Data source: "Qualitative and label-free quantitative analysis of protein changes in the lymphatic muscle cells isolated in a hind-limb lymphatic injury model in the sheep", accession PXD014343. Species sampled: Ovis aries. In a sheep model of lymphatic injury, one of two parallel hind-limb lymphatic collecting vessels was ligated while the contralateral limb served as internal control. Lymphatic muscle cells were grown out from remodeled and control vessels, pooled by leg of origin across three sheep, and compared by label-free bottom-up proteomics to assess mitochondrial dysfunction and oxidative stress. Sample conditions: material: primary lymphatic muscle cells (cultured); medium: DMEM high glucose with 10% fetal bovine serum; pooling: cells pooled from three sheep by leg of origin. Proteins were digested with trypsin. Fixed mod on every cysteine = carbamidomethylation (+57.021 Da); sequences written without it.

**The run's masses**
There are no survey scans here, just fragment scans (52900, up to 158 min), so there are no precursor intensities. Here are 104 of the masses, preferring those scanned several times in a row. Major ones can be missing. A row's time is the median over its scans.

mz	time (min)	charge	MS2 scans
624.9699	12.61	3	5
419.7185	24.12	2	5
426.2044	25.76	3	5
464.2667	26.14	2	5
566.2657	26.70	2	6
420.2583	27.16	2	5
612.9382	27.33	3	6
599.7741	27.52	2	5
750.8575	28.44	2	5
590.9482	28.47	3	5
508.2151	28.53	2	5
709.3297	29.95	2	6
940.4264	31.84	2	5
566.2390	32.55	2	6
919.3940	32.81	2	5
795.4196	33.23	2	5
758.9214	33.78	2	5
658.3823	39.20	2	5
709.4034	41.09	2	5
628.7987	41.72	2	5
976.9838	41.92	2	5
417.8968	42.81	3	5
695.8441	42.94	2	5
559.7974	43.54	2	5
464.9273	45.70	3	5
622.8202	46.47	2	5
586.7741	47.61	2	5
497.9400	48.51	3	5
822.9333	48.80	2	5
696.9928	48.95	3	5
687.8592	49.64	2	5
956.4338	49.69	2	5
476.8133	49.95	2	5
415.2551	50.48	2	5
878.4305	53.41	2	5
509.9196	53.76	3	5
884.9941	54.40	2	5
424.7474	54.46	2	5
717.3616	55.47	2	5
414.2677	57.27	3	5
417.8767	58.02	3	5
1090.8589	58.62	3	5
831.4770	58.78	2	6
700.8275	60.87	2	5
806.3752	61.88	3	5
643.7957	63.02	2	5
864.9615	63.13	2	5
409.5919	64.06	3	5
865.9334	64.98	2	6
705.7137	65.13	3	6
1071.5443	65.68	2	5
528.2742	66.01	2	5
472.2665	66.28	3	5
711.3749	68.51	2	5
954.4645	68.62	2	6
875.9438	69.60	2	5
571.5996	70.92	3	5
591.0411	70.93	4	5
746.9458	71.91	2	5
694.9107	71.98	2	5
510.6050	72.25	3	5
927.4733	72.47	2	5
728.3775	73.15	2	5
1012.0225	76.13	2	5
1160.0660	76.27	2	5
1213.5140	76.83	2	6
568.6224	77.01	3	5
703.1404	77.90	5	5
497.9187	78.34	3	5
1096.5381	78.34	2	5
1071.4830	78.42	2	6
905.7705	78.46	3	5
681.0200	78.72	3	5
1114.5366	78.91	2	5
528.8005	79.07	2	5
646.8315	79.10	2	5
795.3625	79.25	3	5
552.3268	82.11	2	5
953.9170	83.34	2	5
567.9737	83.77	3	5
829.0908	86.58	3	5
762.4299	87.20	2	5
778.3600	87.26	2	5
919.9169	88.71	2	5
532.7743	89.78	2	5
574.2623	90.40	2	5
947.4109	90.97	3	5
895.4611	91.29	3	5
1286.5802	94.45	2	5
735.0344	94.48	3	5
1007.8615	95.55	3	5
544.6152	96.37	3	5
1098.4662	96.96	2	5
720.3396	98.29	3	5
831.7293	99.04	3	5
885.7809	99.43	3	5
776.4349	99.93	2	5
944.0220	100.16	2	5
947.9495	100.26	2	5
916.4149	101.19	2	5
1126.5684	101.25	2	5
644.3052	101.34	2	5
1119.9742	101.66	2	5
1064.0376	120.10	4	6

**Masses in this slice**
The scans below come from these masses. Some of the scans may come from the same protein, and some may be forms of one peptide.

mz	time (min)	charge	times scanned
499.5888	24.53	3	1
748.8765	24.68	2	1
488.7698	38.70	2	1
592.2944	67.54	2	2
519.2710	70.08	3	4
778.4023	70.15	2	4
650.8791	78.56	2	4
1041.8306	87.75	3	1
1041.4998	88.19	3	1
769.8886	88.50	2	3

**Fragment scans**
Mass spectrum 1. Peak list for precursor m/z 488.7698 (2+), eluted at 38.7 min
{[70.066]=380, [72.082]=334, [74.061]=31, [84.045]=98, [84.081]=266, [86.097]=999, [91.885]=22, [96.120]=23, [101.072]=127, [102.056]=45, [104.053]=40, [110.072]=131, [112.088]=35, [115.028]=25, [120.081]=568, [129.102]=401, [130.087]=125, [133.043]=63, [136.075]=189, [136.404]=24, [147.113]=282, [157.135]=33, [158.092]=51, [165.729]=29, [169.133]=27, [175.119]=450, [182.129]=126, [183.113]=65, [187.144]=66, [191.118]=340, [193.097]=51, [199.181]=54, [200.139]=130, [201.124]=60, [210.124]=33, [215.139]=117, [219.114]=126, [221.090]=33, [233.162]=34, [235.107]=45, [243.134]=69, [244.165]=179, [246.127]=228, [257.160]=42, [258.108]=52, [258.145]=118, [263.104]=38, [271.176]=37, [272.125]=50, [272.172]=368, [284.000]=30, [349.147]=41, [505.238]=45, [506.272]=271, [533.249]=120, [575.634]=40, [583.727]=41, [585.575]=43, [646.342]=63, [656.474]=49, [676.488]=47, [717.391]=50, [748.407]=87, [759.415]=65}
Peak assignments: -
Proposed peptides: unidentified

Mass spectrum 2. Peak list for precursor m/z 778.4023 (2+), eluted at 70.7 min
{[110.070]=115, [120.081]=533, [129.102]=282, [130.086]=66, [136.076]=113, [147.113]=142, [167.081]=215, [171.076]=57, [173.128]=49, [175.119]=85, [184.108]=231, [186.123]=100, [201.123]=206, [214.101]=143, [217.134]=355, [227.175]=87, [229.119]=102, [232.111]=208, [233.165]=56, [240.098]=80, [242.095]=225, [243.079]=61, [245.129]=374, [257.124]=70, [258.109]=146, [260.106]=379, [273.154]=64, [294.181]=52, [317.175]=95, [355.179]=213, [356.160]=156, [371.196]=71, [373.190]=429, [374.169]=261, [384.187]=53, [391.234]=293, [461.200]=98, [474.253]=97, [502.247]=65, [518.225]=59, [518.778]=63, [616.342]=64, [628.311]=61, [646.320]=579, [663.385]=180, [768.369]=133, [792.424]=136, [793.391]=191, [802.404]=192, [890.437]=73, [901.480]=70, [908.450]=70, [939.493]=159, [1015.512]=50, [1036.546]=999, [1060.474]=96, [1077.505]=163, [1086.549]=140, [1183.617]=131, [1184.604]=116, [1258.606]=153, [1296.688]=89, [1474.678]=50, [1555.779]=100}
Peak assignments: 120.08: imm F; 129.10: y1-H2O; 130.09: y1-NH3; 147.11: y1; 186.12: int. GK; 217.13: int. FP-CO; 232.11: a2; 242.10: b2-H2O; 243.08: b2-NH3; 245.13: int. FP; 260.11: b2; 273.15: int. SGK; 294.18: y2; 355.18: b3-H2O; 356.16: b3-NH3; 373.19: b3; 374.17: int. PFE; 391.23: y3; 461.20: int. PFES; 502.25: b4-H2O; 518.23: int. PFESG; 518.78: y9(2+); 646.32: int. PFESGK; 663.39: y6; 792.42: y7; 939.49: y8; 1036.55: y9; 1183.62: y10; 1296.69: y11
Proposed peptides:
- QMLFPFESGKPFK: 99%
Protein: Galectin 3 (LGALS3, A0AC11BWA1)

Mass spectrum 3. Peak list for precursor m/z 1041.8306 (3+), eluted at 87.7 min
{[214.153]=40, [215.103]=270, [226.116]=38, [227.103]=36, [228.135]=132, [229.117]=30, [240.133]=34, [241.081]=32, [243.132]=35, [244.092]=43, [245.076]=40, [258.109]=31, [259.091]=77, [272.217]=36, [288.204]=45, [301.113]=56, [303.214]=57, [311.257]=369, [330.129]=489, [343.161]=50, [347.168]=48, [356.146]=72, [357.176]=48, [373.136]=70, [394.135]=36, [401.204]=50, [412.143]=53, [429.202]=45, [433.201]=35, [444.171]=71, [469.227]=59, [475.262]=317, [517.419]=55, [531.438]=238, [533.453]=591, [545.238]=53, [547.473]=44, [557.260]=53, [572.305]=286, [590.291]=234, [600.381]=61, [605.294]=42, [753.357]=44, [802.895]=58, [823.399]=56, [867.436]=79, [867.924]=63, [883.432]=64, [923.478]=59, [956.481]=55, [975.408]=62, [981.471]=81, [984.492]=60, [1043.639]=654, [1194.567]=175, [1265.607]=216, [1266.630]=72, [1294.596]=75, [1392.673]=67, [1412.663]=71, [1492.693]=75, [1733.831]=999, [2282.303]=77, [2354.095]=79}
Peak assignments: 215.10: b2; 303.21: y2; 330.13: b3; 343.16: int. DVQ; 356.15: int. PEE; 357.18: int. QID; 373.14: int. DQE; 401.20: a4; 429.20: b4; 444.17: int. DQEA; 475.26: y4; 557.26: b5; 590.29: y5; 753.36: y6; 867.44: y16(2+); 981.47: y8; 1194.57: y11; 1265.61: y12; 1733.83: y16
Proposed peptides:
- DVDVQIDQEAYLPEEIAGGVEVYN[+0.9840]GDRK picked at isotope +1: 50%
- other: 50%
Protein: Uncharacterized protein (JEQ12_015105, A0A6P3EBD5), if the peptide is right

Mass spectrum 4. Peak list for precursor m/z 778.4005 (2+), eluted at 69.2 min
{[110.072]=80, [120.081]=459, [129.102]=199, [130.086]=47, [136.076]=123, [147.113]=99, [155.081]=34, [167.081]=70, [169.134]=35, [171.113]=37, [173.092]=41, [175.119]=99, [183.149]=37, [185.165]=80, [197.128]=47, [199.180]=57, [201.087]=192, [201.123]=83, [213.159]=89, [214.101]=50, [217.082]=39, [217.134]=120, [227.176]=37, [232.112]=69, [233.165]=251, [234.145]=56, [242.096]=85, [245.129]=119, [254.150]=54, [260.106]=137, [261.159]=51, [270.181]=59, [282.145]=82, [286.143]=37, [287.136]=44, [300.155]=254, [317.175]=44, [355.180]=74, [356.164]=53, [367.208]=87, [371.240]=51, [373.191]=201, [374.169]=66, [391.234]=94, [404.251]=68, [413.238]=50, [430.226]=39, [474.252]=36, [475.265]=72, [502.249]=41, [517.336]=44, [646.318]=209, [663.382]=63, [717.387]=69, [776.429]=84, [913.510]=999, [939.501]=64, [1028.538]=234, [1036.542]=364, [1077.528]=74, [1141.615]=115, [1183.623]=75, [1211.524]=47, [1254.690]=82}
The same precursor as scan 2. Shared peaks include scan 2's b2, b3, y1, y3, y6, y8, y9 and y10.
Peak assignments: 120.08: imm F; 129.10: y1-H2O; 130.09: y1-NH3; 147.11: y1; 232.11: a2; 242.10: b2-H2O; 260.11: b2; 355.18: b3-H2O; 356.16: b3-NH3; 373.19: b3; 374.17: int. PFE; 391.23: y3; 502.25: b4-H2O; 646.32: int. PFESGK; 663.38: y6; 939.50: y8; 1036.54: y9; 1183.62: y10
Proposed peptides:
- QMLFPFESGKPFK: 99%
Protein: Galectin 3 (LGALS3, A0AC11BWA1)

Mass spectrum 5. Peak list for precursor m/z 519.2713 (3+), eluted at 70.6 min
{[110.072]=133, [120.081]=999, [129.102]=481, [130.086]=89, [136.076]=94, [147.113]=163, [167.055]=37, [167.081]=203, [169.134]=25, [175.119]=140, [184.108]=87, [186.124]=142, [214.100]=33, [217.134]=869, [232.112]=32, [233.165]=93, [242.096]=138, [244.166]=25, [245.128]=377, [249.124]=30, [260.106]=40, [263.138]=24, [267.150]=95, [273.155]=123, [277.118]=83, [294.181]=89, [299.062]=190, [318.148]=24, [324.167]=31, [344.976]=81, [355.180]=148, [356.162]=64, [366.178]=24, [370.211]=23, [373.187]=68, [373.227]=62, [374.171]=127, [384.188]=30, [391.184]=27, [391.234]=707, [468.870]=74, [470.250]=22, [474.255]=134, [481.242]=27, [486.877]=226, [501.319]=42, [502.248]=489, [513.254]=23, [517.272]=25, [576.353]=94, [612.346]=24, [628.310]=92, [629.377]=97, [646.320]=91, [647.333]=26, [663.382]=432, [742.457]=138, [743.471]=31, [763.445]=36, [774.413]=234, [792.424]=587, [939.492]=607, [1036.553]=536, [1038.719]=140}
The same neutral mass as scan 2, at another charge and at about the same time. Recurring here: scan 2's b3, y1, y2, y3, y6, y7, y8 and y9.
Peak assignments: 120.08: imm F; 129.10: y1-H2O; 130.09: y1-NH3; 147.11: y1; 186.12: int. GK; 217.13: int. FP-CO; 232.11: a2; 242.10: b2-H2O; 245.13: int. FP; 249.12: int. FE-CO; 260.11: b2; 273.16: int. SGK; 277.12: int. FE; 294.18: y2; 355.18: b3-H2O; 356.16: b3-NH3; 370.21: int. SGKP; 373.19: b3; 374.17: int. PFE; 391.23: y3; 470.25: y8(2+); 501.32: y4-H2O; 502.25: b4-H2O; 576.35: y5; 646.32: int. PFESGK; 663.38: y6; 774.41: y7-H2O; 792.42: y7; 939.49: y8; 1036.55: y9
Proposed peptides:
- QMLFPFESGKPFK: 99%
Protein: Galectin 3 (LGALS3, A0AC11BWA1)

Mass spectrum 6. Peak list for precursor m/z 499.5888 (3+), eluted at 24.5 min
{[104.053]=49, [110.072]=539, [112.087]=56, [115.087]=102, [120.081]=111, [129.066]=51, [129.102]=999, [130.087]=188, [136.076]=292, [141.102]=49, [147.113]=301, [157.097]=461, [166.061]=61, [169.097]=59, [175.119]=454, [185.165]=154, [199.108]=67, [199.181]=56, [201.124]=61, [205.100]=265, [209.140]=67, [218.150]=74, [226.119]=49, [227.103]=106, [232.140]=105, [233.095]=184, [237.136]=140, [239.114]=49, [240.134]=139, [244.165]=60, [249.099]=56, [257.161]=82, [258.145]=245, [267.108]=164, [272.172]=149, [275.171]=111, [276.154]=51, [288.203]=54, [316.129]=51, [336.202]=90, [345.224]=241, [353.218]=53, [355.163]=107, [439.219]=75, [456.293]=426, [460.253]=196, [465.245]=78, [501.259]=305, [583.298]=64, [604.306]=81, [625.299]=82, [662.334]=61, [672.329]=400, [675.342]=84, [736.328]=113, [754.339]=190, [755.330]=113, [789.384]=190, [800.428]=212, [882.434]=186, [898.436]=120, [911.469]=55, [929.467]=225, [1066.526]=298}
Peak assignments: 104.05: imm M; 110.07: imm H; 112.09: imm R-NH3; 175.12: y1; 205.10: a2; 232.14: y2; 233.10: b2; 336.20: int. VVH; 345.22: y3; 460.25: y4; 465.25: int. VVHE; 583.30: y10(2+); 672.33: y6; 800.43: y7; 929.47: y8; 1066.53: y9
Proposed peptides:
- TMVVHEKPDDLGR: 99%
Protein: Superoxide dismutase [Cu-Zn] (SOD1, P09670)

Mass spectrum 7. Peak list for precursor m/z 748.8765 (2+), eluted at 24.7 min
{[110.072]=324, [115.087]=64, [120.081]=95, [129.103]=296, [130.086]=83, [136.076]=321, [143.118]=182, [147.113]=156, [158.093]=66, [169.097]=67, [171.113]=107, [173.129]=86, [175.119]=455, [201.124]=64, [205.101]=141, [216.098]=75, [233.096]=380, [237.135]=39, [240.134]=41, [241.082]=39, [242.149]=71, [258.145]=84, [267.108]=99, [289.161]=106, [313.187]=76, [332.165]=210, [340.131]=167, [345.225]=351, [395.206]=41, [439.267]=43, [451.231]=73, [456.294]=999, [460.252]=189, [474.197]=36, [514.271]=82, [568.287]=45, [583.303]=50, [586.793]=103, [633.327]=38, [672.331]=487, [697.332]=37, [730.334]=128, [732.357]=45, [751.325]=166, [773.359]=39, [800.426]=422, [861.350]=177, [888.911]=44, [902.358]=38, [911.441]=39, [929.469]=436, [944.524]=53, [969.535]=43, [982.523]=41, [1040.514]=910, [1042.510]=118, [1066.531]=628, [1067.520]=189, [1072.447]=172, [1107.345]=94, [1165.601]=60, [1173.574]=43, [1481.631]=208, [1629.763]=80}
The same neutral mass as scan 6, in a different charge state and at about the same time. Shared peaks include scan 6's y1, y3, y4, y6, y7, y8, y9 and y10(2+).
Peak assignments: 110.07: imm H; 143.12: int. LG-CO; 158.09: y1-NH3; 171.11: int. LG; 175.12: y1; 205.10: a2; 233.10: b2; 237.14: int. VH; 240.13: int. EK-H2O; 258.15: int. EK; 267.11: int. HE; 332.17: b3; 345.23: y3; 395.21: int. HEK; 460.25: y4; 568.29: b5; 583.30: y10(2+); 672.33: y6; 697.33: b6; 800.43: y7; 929.47: y8; 1066.53: y9; 1165.60: y10
Proposed peptides:
- TMVVHEKPDDLGR: 99%
Protein: Superoxide dismutase [Cu-Zn] (SOD1, P09670)

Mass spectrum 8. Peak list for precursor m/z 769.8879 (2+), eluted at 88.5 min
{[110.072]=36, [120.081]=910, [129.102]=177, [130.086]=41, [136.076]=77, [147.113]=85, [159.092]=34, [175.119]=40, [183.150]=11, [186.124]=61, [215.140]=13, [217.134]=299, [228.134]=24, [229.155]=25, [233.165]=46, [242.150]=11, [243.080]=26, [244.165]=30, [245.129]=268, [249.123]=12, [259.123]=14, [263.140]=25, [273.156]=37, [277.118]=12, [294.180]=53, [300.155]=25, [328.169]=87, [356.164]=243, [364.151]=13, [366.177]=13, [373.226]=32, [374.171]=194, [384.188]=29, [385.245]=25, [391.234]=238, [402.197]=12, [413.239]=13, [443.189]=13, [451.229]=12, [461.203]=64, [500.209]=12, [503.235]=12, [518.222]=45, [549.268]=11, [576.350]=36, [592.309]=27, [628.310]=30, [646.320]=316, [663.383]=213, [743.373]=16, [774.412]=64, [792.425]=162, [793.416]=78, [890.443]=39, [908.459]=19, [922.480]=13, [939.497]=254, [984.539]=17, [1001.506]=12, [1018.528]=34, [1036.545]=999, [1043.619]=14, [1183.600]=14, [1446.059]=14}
Relative to scan 4, the neutral mass is about 17.03 Da lighter. Shared peaks include scan 4's y1, y3, y6, y8 and y9. Shifted by that mass: that scan's b2 to 243.08, b3 to 356.16.
Peak assignments: 120.08: imm F; 129.10: y1-H2O; 130.09: y1-NH3; 147.11: y1; 186.12: int. GK; 217.13: int. FP-CO; 243.08: b2; 245.13: int. FP; 249.12: int. FE-CO; 273.16: int. SGK; 277.12: int. FE; 294.18: y2; 328.17: a3; 356.16: b3; 364.15: int. FES; 373.23: y3-H2O; 374.17: int. PFE; 391.23: y3; 402.20: int. ESGK; 461.20: int. PFES; 503.24: b4; 518.22: int. PFESG; 576.35: y5; 592.31: y10(2+); 646.32: int. PFESGK; 663.38: y6; 774.41: y7-H2O; 792.43: y7; 939.50: y8; 1018.53: y9-H2O; 1036.55: y9
Proposed peptides:
- [-17.0265]-QMLFPFESGKPFK: 99%
Protein: Galectin 3 (LGALS3, A0AC11BWA1)

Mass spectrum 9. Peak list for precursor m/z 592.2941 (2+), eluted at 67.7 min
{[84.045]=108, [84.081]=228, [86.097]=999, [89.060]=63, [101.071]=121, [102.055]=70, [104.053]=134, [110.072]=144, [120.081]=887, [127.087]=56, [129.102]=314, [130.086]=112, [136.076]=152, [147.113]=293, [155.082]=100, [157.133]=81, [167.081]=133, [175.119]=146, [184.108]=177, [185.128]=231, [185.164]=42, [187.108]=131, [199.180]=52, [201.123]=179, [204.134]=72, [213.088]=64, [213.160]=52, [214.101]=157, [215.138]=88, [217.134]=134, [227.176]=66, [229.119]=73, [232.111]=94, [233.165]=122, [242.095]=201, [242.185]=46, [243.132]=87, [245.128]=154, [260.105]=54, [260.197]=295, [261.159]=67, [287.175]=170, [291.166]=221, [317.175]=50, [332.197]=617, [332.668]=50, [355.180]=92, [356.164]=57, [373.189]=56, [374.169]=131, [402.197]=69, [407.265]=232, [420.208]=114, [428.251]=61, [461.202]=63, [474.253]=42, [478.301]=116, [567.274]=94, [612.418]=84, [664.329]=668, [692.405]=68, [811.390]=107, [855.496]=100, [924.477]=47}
Relative to scan 4, this peptide measures about 372.21 Da lighter. The peaks in common include that scan's b2, b3 and y1. Moved by the same mass: scan 4's y6 to 291.17 (y3 here), y9 to 664.33 (y6 here).
Peak assignments: 84.05: imm E-H2O; 84.08: imm K-NH3; 86.10: imm L/I; 101.07: a1; 102.06: imm E; 104.05: imm M; 120.08: imm F; 129.10: y1-H2O; 130.09: y1-NH3; 147.11: y1; 187.11: y2-NH3; 204.13: y2; 217.13: int. FP-CO; 232.11: a2; 233.17: int. LF-CO; 242.10: b2-H2O; 245.13: int. FP; 260.11: b2; 261.16: int. LF; 291.17: y3; 332.67: y6(2+); 355.18: b3-H2O; 356.16: b3-NH3; 373.19: b3; 374.17: int. PFE; 402.20: y4-H2O; 420.21: y4; 461.20: int. PFES; 567.27: y5; 664.33: y6; 811.39: y7; 924.48: y8
Proposed peptides:
- QMLFPFESGK: 99%
Protein: Galectin 3 (LGALS3, A0AC11BWA1)

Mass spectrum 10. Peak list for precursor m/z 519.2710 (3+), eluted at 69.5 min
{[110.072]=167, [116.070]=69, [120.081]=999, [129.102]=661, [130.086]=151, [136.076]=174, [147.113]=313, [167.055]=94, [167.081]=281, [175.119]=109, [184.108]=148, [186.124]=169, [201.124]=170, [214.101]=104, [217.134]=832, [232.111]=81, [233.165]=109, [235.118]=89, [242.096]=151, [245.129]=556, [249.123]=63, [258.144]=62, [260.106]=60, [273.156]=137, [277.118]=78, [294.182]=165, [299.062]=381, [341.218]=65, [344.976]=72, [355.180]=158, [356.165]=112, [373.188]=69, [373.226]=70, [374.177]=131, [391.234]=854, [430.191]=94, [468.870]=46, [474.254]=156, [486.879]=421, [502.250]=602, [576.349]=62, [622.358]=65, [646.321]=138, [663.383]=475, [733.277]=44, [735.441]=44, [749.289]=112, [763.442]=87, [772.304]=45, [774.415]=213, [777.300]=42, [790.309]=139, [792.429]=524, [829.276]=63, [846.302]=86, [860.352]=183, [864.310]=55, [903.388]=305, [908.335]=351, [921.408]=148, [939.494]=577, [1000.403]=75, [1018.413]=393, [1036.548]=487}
The same precursor as scan 5. Recurring here: that scan's y1, y2, y3, y5, y6, y7, y8 and y9.
Peak assignments: 120.08: imm F; 129.10: y1-H2O; 130.09: y1-NH3; 147.11: y1; 186.12: int. GK; 217.13: int. FP-CO; 232.11: a2; 242.10: b2-H2O; 245.13: int. FP; 249.12: int. FE-CO; 260.11: b2; 273.16: int. SGK; 277.12: int. FE; 294.18: y2; 355.18: b3-H2O; 356.17: b3-NH3; 373.19: b3; 373.23: y3-H2O; 391.23: y3; 502.25: b4-H2O; 576.35: y5; 646.32: int. PFESGK; 663.38: y6; 774.42: y7-H2O; 792.43: y7; 939.49: y8; 1036.55: y9
Proposed peptides:
- QMLFPFESGKPFK: 99%
Protein: Galectin 3 (LGALS3, A0AC11BWA1)

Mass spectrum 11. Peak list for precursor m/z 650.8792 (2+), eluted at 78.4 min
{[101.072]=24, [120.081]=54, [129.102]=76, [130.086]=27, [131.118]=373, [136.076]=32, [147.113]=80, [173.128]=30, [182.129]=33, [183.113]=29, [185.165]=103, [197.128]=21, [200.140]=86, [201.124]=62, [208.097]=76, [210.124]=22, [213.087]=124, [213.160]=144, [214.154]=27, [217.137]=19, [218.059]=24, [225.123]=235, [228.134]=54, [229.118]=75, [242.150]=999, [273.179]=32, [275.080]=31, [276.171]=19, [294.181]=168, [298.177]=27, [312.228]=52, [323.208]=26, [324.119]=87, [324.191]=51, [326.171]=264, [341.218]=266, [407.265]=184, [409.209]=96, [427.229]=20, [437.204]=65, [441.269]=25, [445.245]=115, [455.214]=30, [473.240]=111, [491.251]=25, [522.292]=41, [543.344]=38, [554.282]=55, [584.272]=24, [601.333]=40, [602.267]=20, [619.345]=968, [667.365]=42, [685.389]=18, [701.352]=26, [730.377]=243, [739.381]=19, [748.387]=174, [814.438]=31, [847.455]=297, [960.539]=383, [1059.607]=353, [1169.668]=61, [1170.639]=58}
Peak assignments: 101.07: imm Q; 120.08: imm F; 129.10: y1-H2O; 130.09: y1-NH3; 147.11: y1; 185.17: int. VL-CO; 200.14: int. QV-CO; 201.12: int. VE-CO; 213.09: int. PD; 213.16: int. VL; 214.15: a2; 225.12: b2-NH3; 228.13: int. QV; 229.12: int. VE; 242.15: b2; 276.17: y2-H2O; 294.18: y2; 312.23: int. VLV; 323.21: b3-H2O; 324.19: b3-NH3; 326.17: int. VEP; 341.22: b3; 407.27: y3; 441.27: int. VLVE; 455.21: int. EPDL; 473.24: int. PDLF; 522.29: y4; 601.33: y5-H2O; 619.35: y5; 730.38: y6-H2O; 748.39: y6; 847.46: y7; 960.54: y8; 1059.61: y9; 1170.64: y10-NH3
Proposed peptides:
- IQVLVEPDLFK: 99%
Protein: Galectin 3 (LGALS3, A0AC11BWA1)

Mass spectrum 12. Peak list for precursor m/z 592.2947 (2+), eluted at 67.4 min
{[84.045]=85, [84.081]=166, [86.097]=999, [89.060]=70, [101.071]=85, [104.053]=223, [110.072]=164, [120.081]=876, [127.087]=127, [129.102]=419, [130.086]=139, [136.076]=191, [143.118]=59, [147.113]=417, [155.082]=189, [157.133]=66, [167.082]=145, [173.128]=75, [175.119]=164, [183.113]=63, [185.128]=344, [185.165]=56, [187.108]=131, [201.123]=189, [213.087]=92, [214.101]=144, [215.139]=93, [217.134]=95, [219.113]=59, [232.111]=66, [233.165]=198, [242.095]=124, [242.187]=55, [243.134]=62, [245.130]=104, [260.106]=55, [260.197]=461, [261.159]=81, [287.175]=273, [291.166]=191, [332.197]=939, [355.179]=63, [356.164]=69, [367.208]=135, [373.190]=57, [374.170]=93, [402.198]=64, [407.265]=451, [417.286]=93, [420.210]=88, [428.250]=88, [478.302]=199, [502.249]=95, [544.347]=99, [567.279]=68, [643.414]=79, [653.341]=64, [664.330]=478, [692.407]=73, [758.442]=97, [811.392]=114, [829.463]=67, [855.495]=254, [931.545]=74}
Same precursor as scan 9 and at about the same time. The peaks in common include that scan's b2, b3, y1, y3, y4, y5, y6 and y7.
Peak assignments: 84.05: imm E-H2O; 84.08: imm K-NH3; 86.10: imm L/I; 101.07: a1; 104.05: imm M; 120.08: imm F; 129.10: y1-H2O; 130.09: y1-NH3; 147.11: y1; 187.11: y2-NH3; 232.11: a2; 242.10: b2-H2O; 260.11: b2; 291.17: y3; 355.18: b3-H2O; 356.16: b3-NH3; 373.19: b3; 374.17: int. PFE; 402.20: y4-H2O; 420.21: y4; 502.25: b4-H2O; 567.28: y5; 664.33: y6; 811.39: y7
Proposed peptides:
- QMLFPFESGK: 99%
Protein: Galectin 3 (LGALS3, A0AC11BWA1)

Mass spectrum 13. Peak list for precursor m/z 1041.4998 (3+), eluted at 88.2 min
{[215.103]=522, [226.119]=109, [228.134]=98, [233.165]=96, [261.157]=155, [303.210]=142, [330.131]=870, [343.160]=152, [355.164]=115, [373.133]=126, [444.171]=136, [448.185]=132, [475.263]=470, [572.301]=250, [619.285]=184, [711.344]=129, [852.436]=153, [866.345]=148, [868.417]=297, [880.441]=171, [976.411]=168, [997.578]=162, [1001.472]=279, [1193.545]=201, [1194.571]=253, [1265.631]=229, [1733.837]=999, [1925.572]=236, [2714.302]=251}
Peak assignments: 215.10: b2; 228.13: int. VQ; 303.21: y2; 330.13: b3; 343.16: int. DVQ; 373.13: int. DQE; 444.17: int. DQEA; 475.26: y4; 852.44: y7; 1194.57: y11; 1265.63: y12; 1733.84: y16
Proposed peptides:
- DVDVQIDQEAYLPEEIAGGVEVYN[+0.9840]GDRK: 90%
Protein: Uncharacterized protein (JEQ12_015105, A0A6P3EBD5)

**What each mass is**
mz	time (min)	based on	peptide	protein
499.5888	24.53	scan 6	TMVVHEKPDDLGR	SOD1
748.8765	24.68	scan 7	TMVVHEKPDDLGR	SOD1
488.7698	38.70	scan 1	not assigned	-
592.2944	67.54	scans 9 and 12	QMLFPFESGK	LGALS3
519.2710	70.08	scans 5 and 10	QMLFPFESGKPFK	LGALS3
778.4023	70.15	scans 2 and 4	QMLFPFESGKPFK	LGALS3
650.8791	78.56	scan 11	IQVLVEPDLFK	LGALS3
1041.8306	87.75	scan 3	DVDVQIDQEAYLPEEIAGGVEVYN[+0.9840]GDRK picked at isotope +1 (uncertain)	Uncharacterized protein (A0A6P3EBD5), if the peptide is right
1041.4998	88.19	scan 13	DVDVQIDQEAYLPEEIAGGVEVYN[+0.9840]GDRK	Uncharacterized protein (A0A6P3EBD5)
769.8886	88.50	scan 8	[-17.0265]-QMLFPFESGKPFK	LGALS3

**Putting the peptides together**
- Scans 2, 4, 5, 8, 9, 10, 11 and 12: 3 peptides of Galectin 3 (LGALS3, A0AC11BWA1). These scans cover residues 195-218 of its 258 residues.